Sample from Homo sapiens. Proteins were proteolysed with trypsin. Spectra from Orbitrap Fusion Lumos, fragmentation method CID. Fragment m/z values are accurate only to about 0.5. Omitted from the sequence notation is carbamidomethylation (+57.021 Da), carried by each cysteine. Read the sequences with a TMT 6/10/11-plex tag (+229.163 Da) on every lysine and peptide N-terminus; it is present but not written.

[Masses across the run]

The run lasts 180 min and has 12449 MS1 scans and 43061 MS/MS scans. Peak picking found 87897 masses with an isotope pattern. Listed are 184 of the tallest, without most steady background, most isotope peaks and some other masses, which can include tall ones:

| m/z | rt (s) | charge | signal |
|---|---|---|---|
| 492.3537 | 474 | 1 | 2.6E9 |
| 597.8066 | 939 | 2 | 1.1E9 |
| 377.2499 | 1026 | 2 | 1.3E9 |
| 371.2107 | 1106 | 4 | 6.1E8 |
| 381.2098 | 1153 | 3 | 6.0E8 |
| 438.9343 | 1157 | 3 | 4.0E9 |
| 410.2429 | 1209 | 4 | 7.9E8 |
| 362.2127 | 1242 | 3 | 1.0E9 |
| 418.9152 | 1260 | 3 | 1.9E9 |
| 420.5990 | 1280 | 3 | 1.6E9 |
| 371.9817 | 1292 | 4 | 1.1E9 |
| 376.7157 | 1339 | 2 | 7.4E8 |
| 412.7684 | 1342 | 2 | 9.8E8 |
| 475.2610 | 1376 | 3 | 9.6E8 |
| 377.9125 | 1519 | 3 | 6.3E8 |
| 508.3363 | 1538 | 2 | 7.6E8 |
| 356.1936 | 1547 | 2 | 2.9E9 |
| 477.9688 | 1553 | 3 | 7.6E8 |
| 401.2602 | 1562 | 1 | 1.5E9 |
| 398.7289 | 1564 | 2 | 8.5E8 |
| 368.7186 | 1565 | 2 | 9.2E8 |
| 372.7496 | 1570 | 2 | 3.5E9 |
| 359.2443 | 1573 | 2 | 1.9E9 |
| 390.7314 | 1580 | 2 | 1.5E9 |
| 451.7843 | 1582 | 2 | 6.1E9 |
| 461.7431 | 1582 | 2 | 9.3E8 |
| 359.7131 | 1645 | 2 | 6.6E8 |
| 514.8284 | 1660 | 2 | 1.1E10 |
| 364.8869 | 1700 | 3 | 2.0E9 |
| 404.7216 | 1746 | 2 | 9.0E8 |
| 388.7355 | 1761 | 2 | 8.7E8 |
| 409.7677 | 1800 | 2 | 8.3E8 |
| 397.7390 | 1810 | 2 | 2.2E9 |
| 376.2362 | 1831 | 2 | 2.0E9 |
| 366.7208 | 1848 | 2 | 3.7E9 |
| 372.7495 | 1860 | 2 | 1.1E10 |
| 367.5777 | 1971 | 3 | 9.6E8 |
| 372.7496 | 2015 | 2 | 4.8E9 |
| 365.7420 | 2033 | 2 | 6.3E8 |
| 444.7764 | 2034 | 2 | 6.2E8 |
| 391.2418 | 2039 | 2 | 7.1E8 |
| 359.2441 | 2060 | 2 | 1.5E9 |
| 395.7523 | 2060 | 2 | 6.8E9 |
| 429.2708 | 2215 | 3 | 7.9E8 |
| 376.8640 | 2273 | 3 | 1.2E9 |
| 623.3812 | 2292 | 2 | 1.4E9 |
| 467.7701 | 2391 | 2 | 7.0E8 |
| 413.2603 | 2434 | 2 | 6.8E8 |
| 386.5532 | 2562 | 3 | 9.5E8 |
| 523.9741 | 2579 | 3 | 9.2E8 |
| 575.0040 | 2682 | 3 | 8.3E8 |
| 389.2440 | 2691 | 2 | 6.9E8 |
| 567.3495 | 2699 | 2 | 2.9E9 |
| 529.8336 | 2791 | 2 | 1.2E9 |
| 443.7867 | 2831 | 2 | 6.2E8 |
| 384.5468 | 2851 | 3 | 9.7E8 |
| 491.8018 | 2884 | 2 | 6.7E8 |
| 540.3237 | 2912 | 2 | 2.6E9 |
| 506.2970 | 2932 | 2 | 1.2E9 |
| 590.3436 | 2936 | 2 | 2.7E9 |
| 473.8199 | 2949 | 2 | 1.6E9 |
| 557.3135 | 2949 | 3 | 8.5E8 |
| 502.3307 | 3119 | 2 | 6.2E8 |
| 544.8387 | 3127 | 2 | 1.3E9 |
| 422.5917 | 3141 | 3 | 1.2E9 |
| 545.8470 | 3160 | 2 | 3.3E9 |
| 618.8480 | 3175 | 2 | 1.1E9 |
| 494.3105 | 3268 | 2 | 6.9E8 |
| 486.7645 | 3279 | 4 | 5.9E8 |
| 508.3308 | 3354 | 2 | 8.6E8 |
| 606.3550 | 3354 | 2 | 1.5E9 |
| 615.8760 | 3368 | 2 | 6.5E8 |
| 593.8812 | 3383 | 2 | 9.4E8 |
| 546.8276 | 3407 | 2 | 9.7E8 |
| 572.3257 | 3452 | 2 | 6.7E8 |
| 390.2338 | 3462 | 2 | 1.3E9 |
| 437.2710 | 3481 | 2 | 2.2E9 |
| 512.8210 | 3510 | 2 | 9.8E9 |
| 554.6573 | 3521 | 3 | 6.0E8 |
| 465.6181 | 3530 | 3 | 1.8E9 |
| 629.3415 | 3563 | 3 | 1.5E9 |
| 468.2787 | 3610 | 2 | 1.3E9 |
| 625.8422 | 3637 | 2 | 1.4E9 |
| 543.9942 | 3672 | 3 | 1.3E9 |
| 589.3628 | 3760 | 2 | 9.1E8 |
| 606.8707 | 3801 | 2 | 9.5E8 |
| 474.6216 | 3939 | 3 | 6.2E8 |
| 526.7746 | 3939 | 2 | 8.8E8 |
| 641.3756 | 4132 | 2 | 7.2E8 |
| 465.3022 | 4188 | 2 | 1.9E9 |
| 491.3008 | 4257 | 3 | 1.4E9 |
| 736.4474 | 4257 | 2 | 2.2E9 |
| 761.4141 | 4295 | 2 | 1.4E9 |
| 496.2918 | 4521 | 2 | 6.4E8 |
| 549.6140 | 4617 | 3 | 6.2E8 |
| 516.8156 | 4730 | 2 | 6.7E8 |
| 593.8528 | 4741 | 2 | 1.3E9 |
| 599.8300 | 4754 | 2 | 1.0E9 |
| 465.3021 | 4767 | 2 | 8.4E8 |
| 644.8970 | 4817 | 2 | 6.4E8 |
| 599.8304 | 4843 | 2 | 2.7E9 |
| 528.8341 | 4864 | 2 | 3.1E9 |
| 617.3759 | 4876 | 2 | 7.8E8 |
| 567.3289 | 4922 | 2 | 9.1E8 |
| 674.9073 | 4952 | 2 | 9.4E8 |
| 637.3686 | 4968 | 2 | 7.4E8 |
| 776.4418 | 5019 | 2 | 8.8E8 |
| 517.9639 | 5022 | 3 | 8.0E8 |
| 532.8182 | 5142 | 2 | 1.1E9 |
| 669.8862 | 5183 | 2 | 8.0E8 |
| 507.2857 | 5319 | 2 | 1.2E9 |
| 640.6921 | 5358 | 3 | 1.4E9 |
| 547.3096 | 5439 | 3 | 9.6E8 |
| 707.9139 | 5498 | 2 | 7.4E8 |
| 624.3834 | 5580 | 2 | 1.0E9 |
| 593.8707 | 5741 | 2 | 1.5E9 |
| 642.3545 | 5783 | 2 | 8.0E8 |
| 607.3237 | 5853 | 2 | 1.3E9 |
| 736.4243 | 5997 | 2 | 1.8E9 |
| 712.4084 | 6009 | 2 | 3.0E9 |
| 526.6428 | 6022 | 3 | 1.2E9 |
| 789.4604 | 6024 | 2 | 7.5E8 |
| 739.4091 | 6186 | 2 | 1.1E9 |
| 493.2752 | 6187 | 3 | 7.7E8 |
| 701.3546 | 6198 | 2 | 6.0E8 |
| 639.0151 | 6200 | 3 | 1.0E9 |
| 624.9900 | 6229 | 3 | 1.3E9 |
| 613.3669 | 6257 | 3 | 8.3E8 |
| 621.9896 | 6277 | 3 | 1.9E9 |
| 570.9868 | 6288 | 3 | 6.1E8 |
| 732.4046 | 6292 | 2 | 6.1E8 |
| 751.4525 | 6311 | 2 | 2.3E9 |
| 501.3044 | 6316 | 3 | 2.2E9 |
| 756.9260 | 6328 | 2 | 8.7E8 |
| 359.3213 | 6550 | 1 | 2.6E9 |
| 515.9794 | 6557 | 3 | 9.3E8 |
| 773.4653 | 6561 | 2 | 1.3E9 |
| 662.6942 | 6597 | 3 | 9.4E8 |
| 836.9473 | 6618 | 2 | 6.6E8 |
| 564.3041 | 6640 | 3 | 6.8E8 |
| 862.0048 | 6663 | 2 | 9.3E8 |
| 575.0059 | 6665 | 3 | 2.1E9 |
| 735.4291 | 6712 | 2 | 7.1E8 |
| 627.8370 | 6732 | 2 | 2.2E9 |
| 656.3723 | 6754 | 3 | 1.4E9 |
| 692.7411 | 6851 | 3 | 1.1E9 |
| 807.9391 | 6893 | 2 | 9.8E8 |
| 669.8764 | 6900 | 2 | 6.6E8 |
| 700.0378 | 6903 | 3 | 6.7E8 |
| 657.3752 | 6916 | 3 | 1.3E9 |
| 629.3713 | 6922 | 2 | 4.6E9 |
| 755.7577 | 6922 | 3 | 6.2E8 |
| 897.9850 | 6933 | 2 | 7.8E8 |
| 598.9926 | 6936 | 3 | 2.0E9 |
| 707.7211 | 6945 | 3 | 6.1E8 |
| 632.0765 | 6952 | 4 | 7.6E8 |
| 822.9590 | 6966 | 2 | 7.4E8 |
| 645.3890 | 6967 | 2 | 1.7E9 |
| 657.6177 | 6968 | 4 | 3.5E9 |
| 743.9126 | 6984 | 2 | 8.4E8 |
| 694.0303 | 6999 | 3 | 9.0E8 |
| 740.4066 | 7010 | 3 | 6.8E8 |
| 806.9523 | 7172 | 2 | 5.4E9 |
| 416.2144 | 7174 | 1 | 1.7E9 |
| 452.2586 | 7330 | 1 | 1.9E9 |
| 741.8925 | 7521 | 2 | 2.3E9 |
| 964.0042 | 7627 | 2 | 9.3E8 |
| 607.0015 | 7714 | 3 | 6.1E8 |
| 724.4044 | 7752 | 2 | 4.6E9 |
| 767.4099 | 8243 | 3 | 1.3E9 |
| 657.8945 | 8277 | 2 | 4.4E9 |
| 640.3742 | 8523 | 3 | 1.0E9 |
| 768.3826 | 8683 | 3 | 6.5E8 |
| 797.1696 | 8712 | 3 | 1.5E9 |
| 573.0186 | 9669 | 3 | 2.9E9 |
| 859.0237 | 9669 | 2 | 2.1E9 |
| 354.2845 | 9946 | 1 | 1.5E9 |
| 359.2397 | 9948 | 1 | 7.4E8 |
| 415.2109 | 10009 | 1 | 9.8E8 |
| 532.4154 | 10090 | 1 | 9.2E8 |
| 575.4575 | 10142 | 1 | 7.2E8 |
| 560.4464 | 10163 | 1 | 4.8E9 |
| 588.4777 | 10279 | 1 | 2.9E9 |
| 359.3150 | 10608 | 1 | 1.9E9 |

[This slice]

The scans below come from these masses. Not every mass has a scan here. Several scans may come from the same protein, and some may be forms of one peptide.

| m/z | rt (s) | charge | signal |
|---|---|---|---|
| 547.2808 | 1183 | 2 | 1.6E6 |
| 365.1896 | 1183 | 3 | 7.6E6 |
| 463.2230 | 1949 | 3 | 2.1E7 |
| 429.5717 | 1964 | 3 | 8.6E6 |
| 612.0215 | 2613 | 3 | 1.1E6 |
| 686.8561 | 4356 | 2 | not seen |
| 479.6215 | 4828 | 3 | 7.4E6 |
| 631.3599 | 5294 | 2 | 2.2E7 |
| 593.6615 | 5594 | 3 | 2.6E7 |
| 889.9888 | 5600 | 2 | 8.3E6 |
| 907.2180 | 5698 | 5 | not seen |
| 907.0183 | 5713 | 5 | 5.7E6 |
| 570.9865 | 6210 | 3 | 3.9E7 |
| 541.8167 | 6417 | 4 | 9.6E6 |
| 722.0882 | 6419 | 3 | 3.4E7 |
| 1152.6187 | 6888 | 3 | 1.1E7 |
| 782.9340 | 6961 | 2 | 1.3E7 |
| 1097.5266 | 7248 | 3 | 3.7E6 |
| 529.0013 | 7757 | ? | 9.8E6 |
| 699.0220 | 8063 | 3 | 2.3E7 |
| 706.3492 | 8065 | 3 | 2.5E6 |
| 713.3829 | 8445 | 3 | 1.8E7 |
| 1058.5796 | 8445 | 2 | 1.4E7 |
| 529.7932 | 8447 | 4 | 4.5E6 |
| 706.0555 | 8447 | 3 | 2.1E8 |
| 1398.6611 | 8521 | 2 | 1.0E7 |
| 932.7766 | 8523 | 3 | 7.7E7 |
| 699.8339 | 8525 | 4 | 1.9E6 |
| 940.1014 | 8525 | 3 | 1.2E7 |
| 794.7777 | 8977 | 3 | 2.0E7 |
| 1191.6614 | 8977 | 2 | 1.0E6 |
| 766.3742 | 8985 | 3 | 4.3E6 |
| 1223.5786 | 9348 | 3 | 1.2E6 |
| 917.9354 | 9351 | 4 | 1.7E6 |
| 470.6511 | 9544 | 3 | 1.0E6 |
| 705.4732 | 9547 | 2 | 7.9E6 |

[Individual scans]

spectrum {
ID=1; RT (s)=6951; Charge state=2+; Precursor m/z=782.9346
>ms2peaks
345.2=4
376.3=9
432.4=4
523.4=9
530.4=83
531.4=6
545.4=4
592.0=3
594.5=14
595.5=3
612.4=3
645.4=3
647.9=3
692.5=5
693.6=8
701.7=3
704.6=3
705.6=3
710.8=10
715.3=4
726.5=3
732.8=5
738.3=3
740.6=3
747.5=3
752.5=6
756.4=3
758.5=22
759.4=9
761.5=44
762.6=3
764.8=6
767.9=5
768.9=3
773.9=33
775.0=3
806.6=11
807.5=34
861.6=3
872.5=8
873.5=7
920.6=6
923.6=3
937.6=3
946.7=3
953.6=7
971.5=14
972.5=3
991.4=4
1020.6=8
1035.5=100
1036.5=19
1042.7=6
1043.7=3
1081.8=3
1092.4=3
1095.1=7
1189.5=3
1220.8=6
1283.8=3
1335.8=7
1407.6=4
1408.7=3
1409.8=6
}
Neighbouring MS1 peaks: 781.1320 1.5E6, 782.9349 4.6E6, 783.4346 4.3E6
Proposed peptide: DSLFDLDGPK - secure, 99%
Annotated peaks:
b(1)	345.2
y(1)	376.3
b(2)	432.4
y(3)	530.4
y(3) M+1	531.4
b(3)	545.4
y(4)	645.4
b(4)	692.5
y(5)	758.5
y(5) M+1	759.4
prec-H2O^2	773.9
b(5)	807.5
b(6)	920.6
y(7)	1020.6
b(7)	1035.5
b(7) M+1	1036.5
b(8)	1092.4
b(9)	1189.5
y(9)	1220.8

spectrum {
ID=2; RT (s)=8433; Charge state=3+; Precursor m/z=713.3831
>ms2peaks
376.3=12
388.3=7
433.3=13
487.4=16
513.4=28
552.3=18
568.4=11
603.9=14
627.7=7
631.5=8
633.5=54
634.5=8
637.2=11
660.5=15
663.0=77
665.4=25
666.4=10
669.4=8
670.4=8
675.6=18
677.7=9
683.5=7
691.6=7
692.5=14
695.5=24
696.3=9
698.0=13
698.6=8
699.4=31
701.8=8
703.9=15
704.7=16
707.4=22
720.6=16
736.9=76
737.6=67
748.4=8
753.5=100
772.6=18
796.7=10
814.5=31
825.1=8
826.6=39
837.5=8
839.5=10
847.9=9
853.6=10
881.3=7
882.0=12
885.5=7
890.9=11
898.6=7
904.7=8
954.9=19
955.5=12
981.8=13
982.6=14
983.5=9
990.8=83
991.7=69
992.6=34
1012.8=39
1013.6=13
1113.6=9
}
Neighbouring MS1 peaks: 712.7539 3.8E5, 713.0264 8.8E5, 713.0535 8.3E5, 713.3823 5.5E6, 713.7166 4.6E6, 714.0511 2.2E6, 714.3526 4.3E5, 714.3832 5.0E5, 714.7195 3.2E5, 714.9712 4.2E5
Proposed peptide: unknown

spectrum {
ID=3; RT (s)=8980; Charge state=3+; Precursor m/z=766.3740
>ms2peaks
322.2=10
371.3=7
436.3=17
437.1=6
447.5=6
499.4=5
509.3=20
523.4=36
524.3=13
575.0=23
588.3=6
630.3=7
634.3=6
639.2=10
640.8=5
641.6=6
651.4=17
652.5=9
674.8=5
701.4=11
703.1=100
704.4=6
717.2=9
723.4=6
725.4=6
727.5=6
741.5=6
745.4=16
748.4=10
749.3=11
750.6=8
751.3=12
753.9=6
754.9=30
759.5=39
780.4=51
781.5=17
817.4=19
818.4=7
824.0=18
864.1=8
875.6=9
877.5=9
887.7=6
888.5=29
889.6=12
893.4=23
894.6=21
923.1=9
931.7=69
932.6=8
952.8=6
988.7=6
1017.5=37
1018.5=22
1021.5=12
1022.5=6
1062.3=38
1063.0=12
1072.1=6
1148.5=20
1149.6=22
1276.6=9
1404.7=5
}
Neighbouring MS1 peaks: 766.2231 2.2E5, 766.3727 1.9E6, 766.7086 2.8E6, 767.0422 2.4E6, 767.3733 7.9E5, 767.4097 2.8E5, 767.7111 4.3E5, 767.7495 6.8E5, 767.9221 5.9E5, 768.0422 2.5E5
Proposed peptide: MDDLLAEMQQIEQSNFR - secure, 99%
Annotated peaks:
y(2)	322.2
y(3)	436.3
y(3) M+1	437.1
y(7)^2	447.5
b(7)^2	509.3
y(4)	523.4
y(4) M+1	524.3
b(8)^2	575.0
y(5)-NH3	634.3
b(9)^2	639.2
y(10)^2	640.8
y(5)	651.4
y(5) M+1	652.5
b(10)^2	703.1
b(4)	704.4
b(11)-H2O^2	750.6
b(11)^2	759.5
y(6)	780.4
y(6) M+1	781.5
b(5)	817.4
b(5) M+1	818.4
b(12)^2	824.0
b(6)	888.5
b(6) M+1	889.6
y(7)	893.4
b(14)^2	931.7
b(15)^2	988.7
b(7)	1017.5
b(7) M+1	1018.5
y(8)	1021.5
y(8) M+1	1022.5
b(16)^2	1062.3
b(8)	1148.5
y(9)	1149.6
b(9)	1276.6
b(10)	1404.7

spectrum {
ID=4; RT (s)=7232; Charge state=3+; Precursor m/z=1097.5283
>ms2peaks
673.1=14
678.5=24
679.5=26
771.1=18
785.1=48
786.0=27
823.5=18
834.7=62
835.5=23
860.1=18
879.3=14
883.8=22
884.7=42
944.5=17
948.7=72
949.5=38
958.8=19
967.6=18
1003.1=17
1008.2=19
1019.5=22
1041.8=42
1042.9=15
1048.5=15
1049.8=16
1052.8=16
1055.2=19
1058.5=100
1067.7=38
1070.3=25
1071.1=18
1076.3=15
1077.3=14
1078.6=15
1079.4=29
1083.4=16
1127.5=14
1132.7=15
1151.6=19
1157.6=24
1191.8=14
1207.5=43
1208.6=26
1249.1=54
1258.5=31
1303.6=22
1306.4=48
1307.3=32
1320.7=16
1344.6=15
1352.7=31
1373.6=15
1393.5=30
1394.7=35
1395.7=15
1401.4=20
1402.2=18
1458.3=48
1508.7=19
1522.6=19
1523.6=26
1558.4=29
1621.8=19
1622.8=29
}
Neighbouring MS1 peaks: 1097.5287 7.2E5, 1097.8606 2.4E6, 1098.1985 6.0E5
Proposed peptide: FAHPADSTMIDTSDNTVTVCMDYIK - probable, 90%
Annotated peaks:
y(9)^2	679.5
b(14)^2	860.1
y(23)^3	948.7
b(16)^2	967.6
y(16)^2	1052.8
y(6)	1058.5
b(18)^2	1067.7
y(7)	1157.6
y(8)	1258.5
b(23)^2	1401.4
b(24)^2	1458.3

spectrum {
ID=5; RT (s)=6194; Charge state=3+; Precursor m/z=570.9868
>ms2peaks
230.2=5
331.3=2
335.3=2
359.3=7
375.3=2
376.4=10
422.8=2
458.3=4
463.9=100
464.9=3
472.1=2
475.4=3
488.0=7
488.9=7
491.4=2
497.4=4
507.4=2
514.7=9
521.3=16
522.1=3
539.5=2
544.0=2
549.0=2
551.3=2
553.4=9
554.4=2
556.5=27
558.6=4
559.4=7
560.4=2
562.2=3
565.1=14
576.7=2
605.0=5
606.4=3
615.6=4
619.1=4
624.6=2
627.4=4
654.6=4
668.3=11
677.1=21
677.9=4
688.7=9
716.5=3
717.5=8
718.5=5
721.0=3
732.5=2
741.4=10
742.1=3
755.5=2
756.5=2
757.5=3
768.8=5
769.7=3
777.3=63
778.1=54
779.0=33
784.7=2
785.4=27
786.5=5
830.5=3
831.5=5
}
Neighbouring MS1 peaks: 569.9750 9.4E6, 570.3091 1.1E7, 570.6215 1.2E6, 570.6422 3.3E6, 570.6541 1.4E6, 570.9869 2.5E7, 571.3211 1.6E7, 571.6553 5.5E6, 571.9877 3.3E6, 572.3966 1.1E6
Proposed peptide: no confident match

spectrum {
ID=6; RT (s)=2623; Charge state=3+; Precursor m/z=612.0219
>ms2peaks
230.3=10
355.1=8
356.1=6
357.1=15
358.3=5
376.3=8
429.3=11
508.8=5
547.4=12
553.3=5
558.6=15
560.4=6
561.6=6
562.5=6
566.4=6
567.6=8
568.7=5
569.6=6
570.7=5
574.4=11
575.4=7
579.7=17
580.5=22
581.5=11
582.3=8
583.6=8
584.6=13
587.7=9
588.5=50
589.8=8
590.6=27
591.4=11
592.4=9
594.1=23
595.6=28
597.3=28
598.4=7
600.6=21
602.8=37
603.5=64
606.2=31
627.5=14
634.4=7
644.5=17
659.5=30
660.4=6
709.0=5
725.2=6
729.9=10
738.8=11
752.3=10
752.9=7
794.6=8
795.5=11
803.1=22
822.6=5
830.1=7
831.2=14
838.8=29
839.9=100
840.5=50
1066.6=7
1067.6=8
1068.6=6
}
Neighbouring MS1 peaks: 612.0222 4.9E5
Proposed peptide: TSESPSKPGEK - probable, 95%
Annotated peaks:
y(1)	376.3
y(5)^2	508.8
b(3)	547.4
b(7)^2	588.5
prec-H2O^3	606.2
b(4)	634.4
y(8)^2	644.5
y(4)	659.5
y(4) M+1	660.4
y(9)^2	709.0
b(10)^2	729.9

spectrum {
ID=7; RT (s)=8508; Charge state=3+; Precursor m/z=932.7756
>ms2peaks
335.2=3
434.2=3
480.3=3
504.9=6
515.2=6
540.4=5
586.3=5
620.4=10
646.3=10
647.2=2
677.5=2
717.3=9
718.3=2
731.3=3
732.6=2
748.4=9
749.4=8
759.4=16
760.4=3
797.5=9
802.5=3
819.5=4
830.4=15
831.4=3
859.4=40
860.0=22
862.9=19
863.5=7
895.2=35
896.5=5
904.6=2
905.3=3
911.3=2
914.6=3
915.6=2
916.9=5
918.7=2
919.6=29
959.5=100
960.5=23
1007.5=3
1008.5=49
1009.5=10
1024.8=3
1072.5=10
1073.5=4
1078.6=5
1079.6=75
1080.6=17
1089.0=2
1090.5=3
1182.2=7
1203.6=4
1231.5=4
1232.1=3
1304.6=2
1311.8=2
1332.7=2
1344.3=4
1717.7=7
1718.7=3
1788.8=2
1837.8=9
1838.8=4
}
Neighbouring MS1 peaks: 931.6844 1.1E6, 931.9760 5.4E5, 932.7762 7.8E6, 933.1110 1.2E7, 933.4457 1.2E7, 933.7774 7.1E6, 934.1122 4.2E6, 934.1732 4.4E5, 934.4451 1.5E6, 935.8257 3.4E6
Proposed peptide: CGETAFIAPQCEMIPIEWVCR - secure, 99%
Annotated peaks:
y(2)	335.2
y(3)	434.2
y(7)^2	480.3
y(4)	620.4
b(4)	677.5
b(5)	748.4
b(12)^2	797.5
y(13)^2	859.4
b(13)^2	862.9
y(14)^2	895.2
b(14)^2	919.6
y(7)	959.5
y(7) M+1	960.5
b(7)	1008.5
b(7) M+1	1009.5
b(16)^2	1024.8
y(8)	1072.5
y(8) M+1	1073.5
b(8)	1079.6
b(8) M+1	1080.6
b(18)^2	1182.2
y(9)	1203.6
b(10)	1304.6
b(20)^2	1311.8
y(10)	1332.7
y(13)	1717.7
y(13) M+1	1718.7
y(14)	1788.8
b(14)	1837.8
b(14) M+1	1838.8

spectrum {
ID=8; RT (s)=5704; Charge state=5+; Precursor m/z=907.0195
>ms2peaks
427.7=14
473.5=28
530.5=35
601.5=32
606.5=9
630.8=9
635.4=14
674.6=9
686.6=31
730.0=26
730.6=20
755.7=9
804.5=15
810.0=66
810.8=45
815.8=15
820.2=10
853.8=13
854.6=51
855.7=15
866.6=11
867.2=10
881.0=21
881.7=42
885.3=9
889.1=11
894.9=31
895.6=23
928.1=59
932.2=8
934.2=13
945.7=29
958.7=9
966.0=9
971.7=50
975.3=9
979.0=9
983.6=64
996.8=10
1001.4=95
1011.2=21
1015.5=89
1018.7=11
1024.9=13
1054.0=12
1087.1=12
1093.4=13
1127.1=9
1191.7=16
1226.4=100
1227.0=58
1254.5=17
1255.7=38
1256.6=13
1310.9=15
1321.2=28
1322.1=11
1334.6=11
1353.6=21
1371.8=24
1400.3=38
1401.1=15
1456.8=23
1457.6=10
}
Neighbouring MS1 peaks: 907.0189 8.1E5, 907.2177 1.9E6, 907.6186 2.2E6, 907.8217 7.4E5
Proposed peptide: SGCTPCSCDPQGAVRDDCEQMTGLCSCKPGVAGPK picked at isotope +1 - secure, 99%
Annotated peaks:
y(2)	473.5
y(3)	530.5
y(4)	601.5
y(8)^2	606.5
b(4)	635.4
y(9)^2	686.6
y(10)^2	730.0
y(11)^2	810.0
y(7)	854.6
y(7) M+1	855.7
y(12)^2	866.6
b(15)^2	932.2
y(14)^2	945.7
y(15)^2	1011.2
b(18)^2	1127.1
b(19)^2	1191.7
b(28)^3	1226.4
b(9)	1254.5
b(20)^2	1255.7
b(21)^2	1321.2
b(33)^3	1353.6
b(22)^2 or y(9)	1371.8
b(23)^2	1400.3
b(24)^2	1456.8

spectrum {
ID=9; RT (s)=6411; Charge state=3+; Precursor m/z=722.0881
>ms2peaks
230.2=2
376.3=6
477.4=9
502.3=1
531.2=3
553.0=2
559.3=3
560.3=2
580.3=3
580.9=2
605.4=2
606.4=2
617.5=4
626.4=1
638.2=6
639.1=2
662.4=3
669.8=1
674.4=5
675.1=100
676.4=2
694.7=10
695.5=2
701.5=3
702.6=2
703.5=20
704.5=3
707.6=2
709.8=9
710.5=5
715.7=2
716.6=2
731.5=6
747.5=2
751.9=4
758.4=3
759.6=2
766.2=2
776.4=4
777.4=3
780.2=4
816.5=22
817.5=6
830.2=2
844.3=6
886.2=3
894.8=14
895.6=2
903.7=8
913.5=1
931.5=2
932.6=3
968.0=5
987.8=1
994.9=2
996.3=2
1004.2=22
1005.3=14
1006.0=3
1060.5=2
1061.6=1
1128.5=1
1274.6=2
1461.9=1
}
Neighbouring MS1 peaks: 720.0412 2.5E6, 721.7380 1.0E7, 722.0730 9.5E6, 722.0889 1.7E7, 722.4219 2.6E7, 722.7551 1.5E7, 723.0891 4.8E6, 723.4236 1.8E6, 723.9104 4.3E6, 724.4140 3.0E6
Proposed peptide: EFQIKEDIPETK - secure, 99%
Annotated peaks:
y(1)	376.3
y(2)	477.4
b(5)^2	553.0
b(7)^2	675.1
y(4)	703.5
y(4) M+1	704.5
y(8)^2	709.8
b(8)^2	731.5
y(9)^2	766.2
b(9)^2	780.2
y(5)	816.5
y(5) M+1	817.5
y(11)-H2O^2 or b(11)^2	894.8
y(11)^2	903.7
y(6)	931.5
y(7)	1060.5
y(7) M+1	1061.6
b(8)	1461.9

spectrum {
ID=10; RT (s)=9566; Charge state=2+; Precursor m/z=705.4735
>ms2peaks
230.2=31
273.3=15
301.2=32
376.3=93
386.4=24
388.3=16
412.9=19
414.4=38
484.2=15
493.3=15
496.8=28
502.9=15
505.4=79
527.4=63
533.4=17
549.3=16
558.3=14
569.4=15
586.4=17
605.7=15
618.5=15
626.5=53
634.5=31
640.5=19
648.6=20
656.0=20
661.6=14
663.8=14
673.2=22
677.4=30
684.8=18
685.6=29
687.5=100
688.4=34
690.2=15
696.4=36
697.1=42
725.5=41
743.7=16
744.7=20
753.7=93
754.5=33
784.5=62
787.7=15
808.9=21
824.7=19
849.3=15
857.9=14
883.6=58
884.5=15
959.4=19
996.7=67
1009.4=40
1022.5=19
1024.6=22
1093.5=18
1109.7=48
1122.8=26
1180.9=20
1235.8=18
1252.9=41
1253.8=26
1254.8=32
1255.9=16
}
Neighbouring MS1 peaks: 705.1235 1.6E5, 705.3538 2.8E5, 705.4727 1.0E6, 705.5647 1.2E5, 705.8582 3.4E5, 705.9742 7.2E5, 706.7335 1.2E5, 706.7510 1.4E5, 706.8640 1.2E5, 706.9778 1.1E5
Proposed peptide: ALLVVVNALLR - secure, 99%
Annotated peaks:
a(1)	273.3
b(1)	301.2
a(2)	386.4
b(2)	414.4
b(3)	527.4
y(5)-NH3	569.4
y(5)	586.4
b(4)	626.5
prec-H2O^2	696.4
b(5)	725.5
y(7)	784.5
b(6)	824.7
y(8)	883.6
y(8) M+1	884.5
y(9)	996.7
y(10)	1109.7
b(9)	1122.8
b(10)	1235.8

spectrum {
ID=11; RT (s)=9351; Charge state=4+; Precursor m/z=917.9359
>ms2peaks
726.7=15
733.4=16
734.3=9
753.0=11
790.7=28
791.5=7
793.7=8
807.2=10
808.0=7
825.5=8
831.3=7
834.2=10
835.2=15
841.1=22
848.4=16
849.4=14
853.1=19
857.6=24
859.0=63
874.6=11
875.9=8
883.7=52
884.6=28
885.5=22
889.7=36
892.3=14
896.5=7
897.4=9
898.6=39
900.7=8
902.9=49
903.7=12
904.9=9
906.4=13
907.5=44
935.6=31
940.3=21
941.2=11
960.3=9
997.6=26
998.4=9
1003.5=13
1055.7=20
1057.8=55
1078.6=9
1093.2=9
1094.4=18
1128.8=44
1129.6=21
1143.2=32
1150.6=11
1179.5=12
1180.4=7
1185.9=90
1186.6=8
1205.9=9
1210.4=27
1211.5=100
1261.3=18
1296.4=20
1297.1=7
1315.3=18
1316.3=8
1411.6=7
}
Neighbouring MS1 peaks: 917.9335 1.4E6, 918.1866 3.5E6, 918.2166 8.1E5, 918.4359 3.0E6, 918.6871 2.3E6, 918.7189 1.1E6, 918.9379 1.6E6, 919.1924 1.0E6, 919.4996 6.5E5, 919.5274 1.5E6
Proposed peptide: AEERPTFDYLQSVLDDFYTATEGQYQQQP - probable, 90%
Annotated peaks:
y(7)-NH3	831.3
y(7)	848.4
b(13)^2	883.7
b(6)-NH3	896.5
b(14)^2	940.3
b(15)^2	997.6
y(9)	1078.6
b(17)^2	1128.8
b(18)^2	1210.4
b(20)^2	1296.4
b(22)^2	1411.6

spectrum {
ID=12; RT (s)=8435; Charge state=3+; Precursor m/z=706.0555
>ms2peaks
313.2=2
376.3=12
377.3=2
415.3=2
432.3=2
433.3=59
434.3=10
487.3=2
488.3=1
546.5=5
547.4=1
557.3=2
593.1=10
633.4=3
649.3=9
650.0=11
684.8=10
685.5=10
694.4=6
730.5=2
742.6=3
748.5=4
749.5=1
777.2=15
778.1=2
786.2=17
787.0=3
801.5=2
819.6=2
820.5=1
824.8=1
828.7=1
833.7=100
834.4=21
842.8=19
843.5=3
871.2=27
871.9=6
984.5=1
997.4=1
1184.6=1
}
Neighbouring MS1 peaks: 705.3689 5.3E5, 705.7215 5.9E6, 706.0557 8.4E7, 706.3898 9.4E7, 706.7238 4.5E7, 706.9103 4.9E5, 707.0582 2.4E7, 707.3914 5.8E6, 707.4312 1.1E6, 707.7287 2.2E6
Proposed peptide: GTVPDDAVEALADSLGK - secure, 99%
Annotated peaks:
y(1)	376.3
y(1) M+1	377.3
y(2)-H2O	415.3
y(2)	433.3
y(2) M+1	434.3
b(3)	487.3
y(3)	546.5
y(3) M+1	547.4
b(10)^2	593.1
y(4)	633.4
b(11)^2	649.3
b(12)^2	684.8
b(13)^2	742.6
y(5)	748.5
y(5) M+1	749.5
b(14)-H2O^2	777.2
b(14)^2	786.2
y(6)	819.6
y(6) M+1	820.5
b(15)-H2O^2	833.7
b(15)^2	842.8
b(16)^2	871.2
b(10)	1184.6

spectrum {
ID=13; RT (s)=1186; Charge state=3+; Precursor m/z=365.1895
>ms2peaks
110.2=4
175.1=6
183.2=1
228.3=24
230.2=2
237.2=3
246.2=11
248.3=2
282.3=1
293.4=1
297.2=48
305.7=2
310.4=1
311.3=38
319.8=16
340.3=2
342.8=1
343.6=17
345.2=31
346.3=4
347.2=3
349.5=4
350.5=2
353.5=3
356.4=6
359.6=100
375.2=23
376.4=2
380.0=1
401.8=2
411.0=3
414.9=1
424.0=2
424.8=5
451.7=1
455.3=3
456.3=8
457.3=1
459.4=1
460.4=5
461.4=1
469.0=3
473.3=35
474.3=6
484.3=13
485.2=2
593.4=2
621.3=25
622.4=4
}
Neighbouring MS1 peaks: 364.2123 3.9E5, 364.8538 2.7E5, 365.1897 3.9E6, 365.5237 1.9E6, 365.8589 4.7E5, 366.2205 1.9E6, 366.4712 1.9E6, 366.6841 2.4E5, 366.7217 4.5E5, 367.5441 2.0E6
Proposed peptide: DQM(+15.99)EAVR - probable, 85%
Annotated peaks:
y(1)	175.1
y(5)^2	311.3
y(3) or b(1)	345.2
prec-H2O^3	359.6
y(6)^2 or b(4)^2	375.2
b(5)-H2O^2	401.8
b(2)-H2O	455.3
b(6)^2	460.4
b(2)	473.3
y(5)	621.3
y(5) M+1	622.4

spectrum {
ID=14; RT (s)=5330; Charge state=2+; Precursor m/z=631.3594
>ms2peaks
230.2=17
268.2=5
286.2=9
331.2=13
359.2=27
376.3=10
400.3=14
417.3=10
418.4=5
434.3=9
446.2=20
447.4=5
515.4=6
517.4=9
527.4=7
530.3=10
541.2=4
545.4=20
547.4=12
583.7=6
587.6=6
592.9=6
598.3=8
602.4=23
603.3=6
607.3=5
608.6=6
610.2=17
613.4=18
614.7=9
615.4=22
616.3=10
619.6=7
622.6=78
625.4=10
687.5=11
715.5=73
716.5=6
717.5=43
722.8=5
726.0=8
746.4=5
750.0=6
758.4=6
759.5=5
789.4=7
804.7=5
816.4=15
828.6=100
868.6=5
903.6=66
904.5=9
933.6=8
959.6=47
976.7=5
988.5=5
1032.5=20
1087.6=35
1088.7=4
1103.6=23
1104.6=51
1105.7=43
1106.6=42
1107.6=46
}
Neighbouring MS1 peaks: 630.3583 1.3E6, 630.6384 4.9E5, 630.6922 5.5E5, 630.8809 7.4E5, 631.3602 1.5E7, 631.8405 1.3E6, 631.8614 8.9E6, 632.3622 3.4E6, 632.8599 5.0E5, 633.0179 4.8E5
Proposed peptide: ESVGILMQR - secure, 99%
Annotated peaks:
y(2)-NH3	286.2
a(1)	331.2
b(1)	359.2
y(3)-NH3	417.3
y(3)	434.3
b(2)	446.2
b(2) M+1	447.4
a(3)	517.4
b(3)-H2O	527.4
y(4)-NH3	530.3
b(3)	545.4
y(4)	547.4
b(4)	602.4
b(4) M+1	603.3
prec-H2O^2	622.6
a(5)	687.5
b(5)	715.5
b(5) M+1	716.5
y(6)	717.5
y(7)	816.4
b(6)	828.6
y(8)	903.6
y(8) M+1	904.5
b(7)	959.6
b(8)	1087.6
b(8) M+1	1088.7

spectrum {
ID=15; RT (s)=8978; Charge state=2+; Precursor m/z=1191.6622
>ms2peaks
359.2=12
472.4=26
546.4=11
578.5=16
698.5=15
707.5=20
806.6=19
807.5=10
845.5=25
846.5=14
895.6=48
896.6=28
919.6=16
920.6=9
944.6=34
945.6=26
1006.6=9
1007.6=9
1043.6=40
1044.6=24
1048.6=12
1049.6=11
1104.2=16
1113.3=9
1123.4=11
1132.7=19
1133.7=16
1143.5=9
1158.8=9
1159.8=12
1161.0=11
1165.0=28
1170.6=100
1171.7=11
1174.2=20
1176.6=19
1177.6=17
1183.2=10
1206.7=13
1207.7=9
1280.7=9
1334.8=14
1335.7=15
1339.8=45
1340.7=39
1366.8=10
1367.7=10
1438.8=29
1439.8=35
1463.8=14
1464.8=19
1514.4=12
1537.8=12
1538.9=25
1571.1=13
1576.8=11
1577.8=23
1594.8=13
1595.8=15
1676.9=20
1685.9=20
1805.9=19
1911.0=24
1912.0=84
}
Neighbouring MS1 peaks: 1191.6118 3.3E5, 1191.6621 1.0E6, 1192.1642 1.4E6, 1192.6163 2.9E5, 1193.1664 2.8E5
Proposed peptide: ELPEFVVYQEIVETTK - secure, 99%
Annotated peaks:
b(1)	359.2
b(2)	472.4
y(3)	578.5
b(4)	698.5
y(4)	707.5
y(5)	806.6
y(5) M+1	807.5
b(5)	845.5
b(5) M+1	846.5
y(6)	919.6
y(6) M+1	920.6
b(6)	944.6
b(7)	1043.6
b(7) M+1	1044.6
y(7)	1048.6
y(8)	1176.6
y(8) M+1	1177.6
b(8)	1206.7
b(8) M+1	1207.7
b(9)	1334.8
y(9)	1339.8
y(9) M+1	1340.7
y(10)	1438.8
b(10)	1463.8
y(11)	1537.8
b(11)	1576.8
y(14)	1911.0

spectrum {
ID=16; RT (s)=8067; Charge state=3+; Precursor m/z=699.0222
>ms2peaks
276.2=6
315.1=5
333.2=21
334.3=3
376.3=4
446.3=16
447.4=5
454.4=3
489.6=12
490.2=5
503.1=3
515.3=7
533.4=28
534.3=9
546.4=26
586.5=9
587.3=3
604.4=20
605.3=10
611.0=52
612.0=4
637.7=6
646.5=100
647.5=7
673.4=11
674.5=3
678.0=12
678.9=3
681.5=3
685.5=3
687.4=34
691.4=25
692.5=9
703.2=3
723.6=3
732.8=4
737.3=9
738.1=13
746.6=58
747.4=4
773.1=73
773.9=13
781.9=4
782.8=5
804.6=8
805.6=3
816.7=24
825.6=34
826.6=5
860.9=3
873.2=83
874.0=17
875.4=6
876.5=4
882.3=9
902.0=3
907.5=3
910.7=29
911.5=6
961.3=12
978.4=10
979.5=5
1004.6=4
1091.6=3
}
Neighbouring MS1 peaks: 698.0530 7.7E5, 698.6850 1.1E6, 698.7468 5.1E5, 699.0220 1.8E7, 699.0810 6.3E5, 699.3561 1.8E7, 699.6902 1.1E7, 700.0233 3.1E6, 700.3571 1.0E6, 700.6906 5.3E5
Proposed peptide: DTMSDQALEALSASLGTR - secure, 99%
Annotated peaks:
y(2)	276.2
y(3)-H2O	315.1
y(3)	333.2
y(4) or b(2)	446.3
y(5)-H2O	515.3
y(5)	533.4
y(5) M+1	534.3
b(8)^2	546.4
y(6)	604.4
y(6) M+1	605.3
b(9)^2	611.0
b(10)^2	646.5
y(7)-H2O	673.4
y(7)-H2O M+1	674.5
y(7)	691.4
y(7) M+1	692.5
b(12)-H2O^2	737.3
b(12)^2	746.6
b(13)-H2O^2	773.1
b(13)^2	781.9
y(8)	804.6
y(8) M+1	805.6
y(16)^2 or b(14)^2	825.6
b(15)-H2O^2	873.2
b(15)^2	882.3
b(6)	907.5
b(16)^2	910.7
b(7)	978.4
b(7) M+1	979.5
y(10)	1004.6
b(8)	1091.6

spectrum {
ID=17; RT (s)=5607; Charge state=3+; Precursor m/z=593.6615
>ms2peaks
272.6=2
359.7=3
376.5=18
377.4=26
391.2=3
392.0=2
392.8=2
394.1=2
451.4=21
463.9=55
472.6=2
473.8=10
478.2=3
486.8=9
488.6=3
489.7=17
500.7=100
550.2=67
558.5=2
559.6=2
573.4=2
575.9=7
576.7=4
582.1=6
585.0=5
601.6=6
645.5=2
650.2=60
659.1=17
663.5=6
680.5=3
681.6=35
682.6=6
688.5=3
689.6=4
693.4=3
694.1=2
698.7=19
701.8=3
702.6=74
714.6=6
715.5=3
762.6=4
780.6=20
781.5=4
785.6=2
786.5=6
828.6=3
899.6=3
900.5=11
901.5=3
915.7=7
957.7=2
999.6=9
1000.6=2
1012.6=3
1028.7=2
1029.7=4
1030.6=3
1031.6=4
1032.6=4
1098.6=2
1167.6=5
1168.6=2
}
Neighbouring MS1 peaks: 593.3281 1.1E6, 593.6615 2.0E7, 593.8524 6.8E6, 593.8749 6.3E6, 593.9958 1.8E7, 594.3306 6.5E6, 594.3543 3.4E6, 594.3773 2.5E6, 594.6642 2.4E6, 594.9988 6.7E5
Proposed peptide: EEVAQNVVSMSK - secure, 99%
Annotated peaks:
y(1)	376.5
b(7)^2	500.7
b(8)^2	550.2
b(10)-H2O^2	650.2
b(10)^2	659.1
y(4)-H2O	663.5
y(4)	681.6
y(4) M+1	682.6
b(11)-H2O^2	693.4
b(11)^2	702.6
y(5)-H2O	762.6
y(5)	780.6
y(5) M+1	781.5
b(5)	786.5
b(6)	900.5
b(6) M+1	901.5
b(7)	999.6
b(7) M+1	1000.6
b(8)	1098.6

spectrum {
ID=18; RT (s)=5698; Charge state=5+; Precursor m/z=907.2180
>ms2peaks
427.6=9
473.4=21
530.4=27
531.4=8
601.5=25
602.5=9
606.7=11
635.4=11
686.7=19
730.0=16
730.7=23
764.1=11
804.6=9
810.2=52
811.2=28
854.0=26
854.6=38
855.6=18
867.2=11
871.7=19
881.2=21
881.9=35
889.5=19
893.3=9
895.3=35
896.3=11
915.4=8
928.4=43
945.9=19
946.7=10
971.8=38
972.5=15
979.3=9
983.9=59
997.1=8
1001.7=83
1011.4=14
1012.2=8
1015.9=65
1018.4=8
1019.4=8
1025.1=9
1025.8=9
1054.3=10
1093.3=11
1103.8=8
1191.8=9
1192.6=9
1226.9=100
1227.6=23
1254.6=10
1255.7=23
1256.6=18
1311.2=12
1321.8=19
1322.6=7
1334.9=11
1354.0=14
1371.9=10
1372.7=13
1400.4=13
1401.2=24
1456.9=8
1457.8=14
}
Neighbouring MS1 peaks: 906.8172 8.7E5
Proposed peptide: SGCTPCSCDPQGAVRDDCEQMTGLCSCKPGVAGPK picked at isotope +2 - favoured, 70%; else SGCTPCSCDPQ(+0.98)GAVRDDCEQMTGLCSCKPGVAGPK picked at isotope +1 - outside chance, 15%; else SGCTPCSCDPQGAVRDDCEQ(+0.98)MTGLCSCKPGVAGPK picked at isotope +1 - outside chance, 10%
A deamidated peptide is hard to tell from a heavier isotope of the unmodified one.
Annotated peaks (first sequence):
y(2)	473.4
y(3)	530.4
y(3) M+1	531.4
y(4)	601.5
y(4) M+1	602.5
y(8)^2	606.7
b(4)	635.4
y(9)^2	686.7
y(10)^2	730.0
y(11)^2	810.2
y(7)	854.6
y(7) M+1	855.6
y(13)^2	895.3
y(14)^2	945.9
b(7)	979.3
y(15)^2	1011.4
y(26)^3	1093.3
b(19)^2	1191.8
b(9)	1254.6
b(20)^2	1255.7
y(20)^2	1334.9
y(9)	1371.9
b(23)^2	1400.4
b(24)^2	1456.9

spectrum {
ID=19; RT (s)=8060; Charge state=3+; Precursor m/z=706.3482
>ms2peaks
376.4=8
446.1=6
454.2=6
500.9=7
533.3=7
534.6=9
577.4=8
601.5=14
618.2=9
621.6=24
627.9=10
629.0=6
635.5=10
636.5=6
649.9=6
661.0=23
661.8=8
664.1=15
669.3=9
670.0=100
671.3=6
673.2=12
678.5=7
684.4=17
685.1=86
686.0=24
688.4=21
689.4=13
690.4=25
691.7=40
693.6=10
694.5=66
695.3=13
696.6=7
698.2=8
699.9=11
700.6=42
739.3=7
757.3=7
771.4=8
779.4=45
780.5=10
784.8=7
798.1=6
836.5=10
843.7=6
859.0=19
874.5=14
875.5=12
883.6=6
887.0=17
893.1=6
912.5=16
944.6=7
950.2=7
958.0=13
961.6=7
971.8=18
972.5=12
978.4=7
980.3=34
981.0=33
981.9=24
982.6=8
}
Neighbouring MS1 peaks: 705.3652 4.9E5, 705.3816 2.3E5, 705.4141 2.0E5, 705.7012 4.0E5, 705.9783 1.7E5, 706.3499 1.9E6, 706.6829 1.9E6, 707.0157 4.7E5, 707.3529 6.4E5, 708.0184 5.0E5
Against scan 16, this peptide measures about 21.98 Da heavier. The peaks in common include that scan's b(7), y(5) and y(7). Moved by the same mass, divided by the ion's charge: scan 16's b(15)^2 to 893.1.
Proposed peptide: DTMSDQALEALSASLGTR + a sodium ion in place of a proton (+21.982 Da) (site open) - probable, 90%
Annotated peaks:
y(5)	533.3
b(3)	577.4
y(13)^2	670.0
y(7)	691.7
prec-H2O^3	700.6
b(5)	779.4
b(5) M+1	780.5
y(16)^2 or b(14)^2	836.5
y(17)^2	887.0
b(15)^2	893.1
b(16)-H2O^2	912.5
b(7)	978.4

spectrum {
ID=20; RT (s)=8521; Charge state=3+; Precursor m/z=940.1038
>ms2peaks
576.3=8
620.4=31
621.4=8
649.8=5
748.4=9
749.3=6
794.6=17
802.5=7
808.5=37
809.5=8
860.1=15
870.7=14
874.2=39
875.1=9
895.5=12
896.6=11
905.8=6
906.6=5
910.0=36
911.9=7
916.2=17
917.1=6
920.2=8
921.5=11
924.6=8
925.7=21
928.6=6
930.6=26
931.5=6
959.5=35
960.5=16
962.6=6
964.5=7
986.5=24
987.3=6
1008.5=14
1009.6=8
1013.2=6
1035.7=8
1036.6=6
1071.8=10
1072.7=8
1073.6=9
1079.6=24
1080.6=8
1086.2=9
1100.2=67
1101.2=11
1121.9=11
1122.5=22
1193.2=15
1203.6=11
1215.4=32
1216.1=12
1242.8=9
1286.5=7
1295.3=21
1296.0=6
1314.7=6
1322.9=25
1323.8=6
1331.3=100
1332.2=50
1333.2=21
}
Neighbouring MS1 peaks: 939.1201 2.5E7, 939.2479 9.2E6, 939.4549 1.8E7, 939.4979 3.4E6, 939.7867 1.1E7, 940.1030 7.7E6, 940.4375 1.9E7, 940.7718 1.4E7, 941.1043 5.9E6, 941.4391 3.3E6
Relative to scan 7, the neutral mass is about 21.98 Da heavier. The peaks in common include scan 7's b(5), b(7), b(8), y(4), y(7) and y(9). Moved by the same mass, divided by the ion's charge: scan 7's b(12)^2 to 808.5, b(13)^2 to 874.2, b(14)^2 to 930.6, b(16)^2 to 1035.7, b(18)^2 to 1193.2.
Proposed peptide: CGETAFIAPQCEMIPIEWVCR with a sodium ion in place of a proton (+21.982 Da) (unlocalised) - probable, 90%
Annotated peaks:
b(3)	576.3
y(4)	620.4
y(4) M+1	621.4
b(5)	748.4
b(12)^2	808.5
y(13)^2	870.7
b(13)^2	874.2
b(6)	895.5
b(14)-H2O^2	921.5
b(14)^2	930.6
y(7)	959.5
y(7) M+1	960.5
y(15)^2	962.6
b(7)	1008.5
b(7) M+1	1009.6
b(16)^2	1035.7
y(17)^2	1071.8
b(8)	1079.6
b(8) M+1	1080.6
b(17)^2	1100.2
b(18)^2	1193.2
y(9)	1203.6
y(20)^2	1215.4
b(19)^2	1242.8
b(20)^2	1322.9

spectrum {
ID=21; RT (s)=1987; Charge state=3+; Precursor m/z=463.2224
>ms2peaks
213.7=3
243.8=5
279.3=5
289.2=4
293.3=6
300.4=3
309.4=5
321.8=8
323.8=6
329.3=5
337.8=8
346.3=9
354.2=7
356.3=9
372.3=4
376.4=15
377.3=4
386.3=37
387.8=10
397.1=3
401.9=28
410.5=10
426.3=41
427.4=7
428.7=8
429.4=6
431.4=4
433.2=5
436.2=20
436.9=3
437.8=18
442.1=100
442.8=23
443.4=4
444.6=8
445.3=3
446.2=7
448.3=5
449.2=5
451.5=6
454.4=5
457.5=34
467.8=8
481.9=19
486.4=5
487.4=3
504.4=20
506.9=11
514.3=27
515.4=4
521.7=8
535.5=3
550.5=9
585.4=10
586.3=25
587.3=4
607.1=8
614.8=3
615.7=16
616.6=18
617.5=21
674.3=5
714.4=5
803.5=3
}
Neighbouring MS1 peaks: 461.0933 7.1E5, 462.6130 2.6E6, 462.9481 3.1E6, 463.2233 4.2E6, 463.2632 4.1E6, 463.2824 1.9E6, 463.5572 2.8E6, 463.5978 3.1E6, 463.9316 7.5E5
Proposed peptide: FHCQCPPGR - secure, 99%
Annotated peaks:
y(4)^2	213.7
y(3)	329.3
b(4)^2	401.9
y(4)	426.3
y(4) M+1	427.4
y(7)^2	437.8
prec-H2O^3	457.5
b(5)^2	481.9
a(2)	486.4
b(2)	514.3
b(2) M+1	515.4
y(5)	586.3
y(5) M+1	587.3
b(3)	674.3
y(6)	714.4

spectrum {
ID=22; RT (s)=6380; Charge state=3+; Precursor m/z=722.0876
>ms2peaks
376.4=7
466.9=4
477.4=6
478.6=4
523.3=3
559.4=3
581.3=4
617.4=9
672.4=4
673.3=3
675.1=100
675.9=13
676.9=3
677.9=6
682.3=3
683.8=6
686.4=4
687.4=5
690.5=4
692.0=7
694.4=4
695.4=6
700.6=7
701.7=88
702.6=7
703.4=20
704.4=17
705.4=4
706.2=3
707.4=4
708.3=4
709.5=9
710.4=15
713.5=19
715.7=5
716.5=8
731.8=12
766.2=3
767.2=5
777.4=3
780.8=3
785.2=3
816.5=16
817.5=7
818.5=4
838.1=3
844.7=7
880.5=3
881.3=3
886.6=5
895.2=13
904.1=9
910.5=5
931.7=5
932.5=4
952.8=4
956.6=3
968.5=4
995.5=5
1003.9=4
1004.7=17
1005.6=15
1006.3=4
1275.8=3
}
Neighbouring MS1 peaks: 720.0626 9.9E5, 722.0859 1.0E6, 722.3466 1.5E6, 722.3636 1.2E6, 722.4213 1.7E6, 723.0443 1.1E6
The same precursor as scan 9. Shared peaks include that scan's b(8)^2, y(1), y(2), y(4), y(5), y(6), y(8)^2 and y(9)^2.
Proposed peptide: EFQIKEDIPETK - secure, 98%
Annotated peaks:
y(1)	376.4
y(2)	477.4
b(6)^2 or b(3)-NH3	617.4
b(7)^2	675.1
y(4)	703.4
y(8)^2	709.5
b(8)^2	731.8
y(9)^2	766.2
y(5)	816.5
y(5) M+1	817.5
b(10)^2	844.7
b(11)^2	895.2
y(6)	931.7

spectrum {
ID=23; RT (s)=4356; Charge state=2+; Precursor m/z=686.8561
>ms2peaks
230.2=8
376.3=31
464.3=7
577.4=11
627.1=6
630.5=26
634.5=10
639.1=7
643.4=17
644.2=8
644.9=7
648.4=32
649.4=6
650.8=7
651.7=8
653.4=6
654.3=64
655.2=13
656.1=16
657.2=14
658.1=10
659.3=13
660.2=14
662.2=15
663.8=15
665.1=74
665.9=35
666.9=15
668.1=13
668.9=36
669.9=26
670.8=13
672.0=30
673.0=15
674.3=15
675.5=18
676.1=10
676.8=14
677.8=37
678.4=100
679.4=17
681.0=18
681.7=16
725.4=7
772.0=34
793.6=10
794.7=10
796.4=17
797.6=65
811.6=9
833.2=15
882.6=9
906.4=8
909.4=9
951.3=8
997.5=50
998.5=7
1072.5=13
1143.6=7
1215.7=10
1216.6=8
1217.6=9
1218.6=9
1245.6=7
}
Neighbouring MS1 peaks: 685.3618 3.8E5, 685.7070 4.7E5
Proposed peptide: AYLAYADNSR - secure, 99%
Annotated peaks:
y(3)	376.3
b(2)	464.3
b(3)	577.4
b(4)-H2O	630.5
b(4)	648.4
b(4) M+1	649.4
prec-H2O^2	677.8
y(6)	725.4
b(5)-H2O	793.6
y(7)	796.4
b(5)	811.6
b(6)	882.6
y(8)	909.4
b(7)	997.5
b(7) M+1	998.5
y(9)	1072.5

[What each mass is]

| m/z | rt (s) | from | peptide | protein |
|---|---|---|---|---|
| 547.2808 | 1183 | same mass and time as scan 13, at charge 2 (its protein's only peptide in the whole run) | DQM(+15.99)EAVR | DPP6 (rests on one peptide) |
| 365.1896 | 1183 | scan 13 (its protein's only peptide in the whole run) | DQM(+15.99)EAVR | DPP6 (rests on one peptide) |
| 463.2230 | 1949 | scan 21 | FHCQCPPGR | AGRN |
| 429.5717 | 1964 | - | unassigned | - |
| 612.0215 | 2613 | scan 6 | TSESPSKPGEK | CAST |
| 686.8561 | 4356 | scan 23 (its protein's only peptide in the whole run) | AYLAYADNSR | ATR (rests on one peptide) |
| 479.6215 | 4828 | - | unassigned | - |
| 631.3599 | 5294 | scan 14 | ESVGILMQR | SLC30A7 |
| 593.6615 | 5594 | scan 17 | EEVAQNVVSMSK | NMI |
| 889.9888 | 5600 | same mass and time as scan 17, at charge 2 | EEVAQNVVSMSK | NMI |
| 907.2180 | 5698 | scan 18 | SGCTPCSCDPQGAVRDDCEQMTGLCSCKPGVAGPK picked at isotope +2 (uncertain) | AGRN |
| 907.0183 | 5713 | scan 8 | SGCTPCSCDPQGAVRDDCEQMTGLCSCKPGVAGPK picked at isotope +1 | AGRN |
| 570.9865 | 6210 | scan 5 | unassigned | - |
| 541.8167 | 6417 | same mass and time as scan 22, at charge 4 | EFQIKEDIPETK | NMI |
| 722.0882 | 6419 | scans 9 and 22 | EFQIKEDIPETK | NMI |
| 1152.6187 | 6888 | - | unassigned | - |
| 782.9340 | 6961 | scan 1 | DSLFDLDGPK | PHF23 |
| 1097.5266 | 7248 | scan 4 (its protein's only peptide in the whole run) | FAHPADSTMIDTSDNTVTVCMDYIK | MBNL2 (rests on one peptide) |
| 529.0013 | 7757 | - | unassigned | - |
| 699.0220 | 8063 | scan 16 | DTMSDQALEALSASLGTR | CAST (or a close relative) |
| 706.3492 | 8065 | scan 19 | DTMSDQALEALSASLGTR with a sodium ion in place of a proton (+21.982 Da) (unlocalised) | CAST (or a close relative) |
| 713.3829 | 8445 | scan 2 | unassigned | - |
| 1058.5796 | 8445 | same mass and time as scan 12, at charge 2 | GTVPDDAVEALADSLGK | CAST (or a close relative) |
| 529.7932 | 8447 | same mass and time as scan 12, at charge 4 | GTVPDDAVEALADSLGK | CAST (or a close relative) |
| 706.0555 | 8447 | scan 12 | GTVPDDAVEALADSLGK | CAST (or a close relative) |
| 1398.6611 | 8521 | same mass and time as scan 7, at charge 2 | CGETAFIAPQCEMIPIEWVCR | PAICS |
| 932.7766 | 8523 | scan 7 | CGETAFIAPQCEMIPIEWVCR | PAICS |
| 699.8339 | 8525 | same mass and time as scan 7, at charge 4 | CGETAFIAPQCEMIPIEWVCR | PAICS |
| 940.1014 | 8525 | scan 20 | CGETAFIAPQCEMIPIEWVCR, carrying a sodium ion in place of a proton (+21.982 Da) at an undetermined site | PAICS |
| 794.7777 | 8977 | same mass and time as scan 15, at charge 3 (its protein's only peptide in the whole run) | ELPEFVVYQEIVETTK | DHX37 (rests on one peptide) |
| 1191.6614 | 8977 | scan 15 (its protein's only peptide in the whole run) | ELPEFVVYQEIVETTK | DHX37 (rests on one peptide) |
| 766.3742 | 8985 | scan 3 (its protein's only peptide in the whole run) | MDDLLAEMQQIEQSNFR | PEX5 (rests on one peptide) |
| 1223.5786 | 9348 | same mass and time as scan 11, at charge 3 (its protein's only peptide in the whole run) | AEERPTFDYLQSVLDDFYTATEGQYQQQP | LYN (rests on one peptide) |
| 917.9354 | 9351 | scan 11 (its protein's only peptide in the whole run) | AEERPTFDYLQSVLDDFYTATEGQYQQQP | LYN (rests on one peptide) |
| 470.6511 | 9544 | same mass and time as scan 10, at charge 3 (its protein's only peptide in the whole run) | ALLVVVNALLR | PXMP4 (rests on one peptide) |
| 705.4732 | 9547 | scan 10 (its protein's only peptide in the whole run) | ALLVVVNALLR | PXMP4 (rests on one peptide) |

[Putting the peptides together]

- Scans 6, 12, 16 and 19: 3 peptides of Isoform 5 of Calpastatin (CAST, P20810-5). These scans cover residues 31-41, 332-349 and 475-491 of its 756 residues. 2 of the peptides could also come from a close relative.
- Scans 8, 18 and 21: 2 peptides of Agrin (AGRN, O00468). These scans cover residues 842-876 and 1572-1580 of its 2068 residues.
- Scans 9, 17 and 22: 2 peptides of N-myc-interactor (NMI, Q13287). These scans cover residues 57-68 and 112-123 of its 307 residues.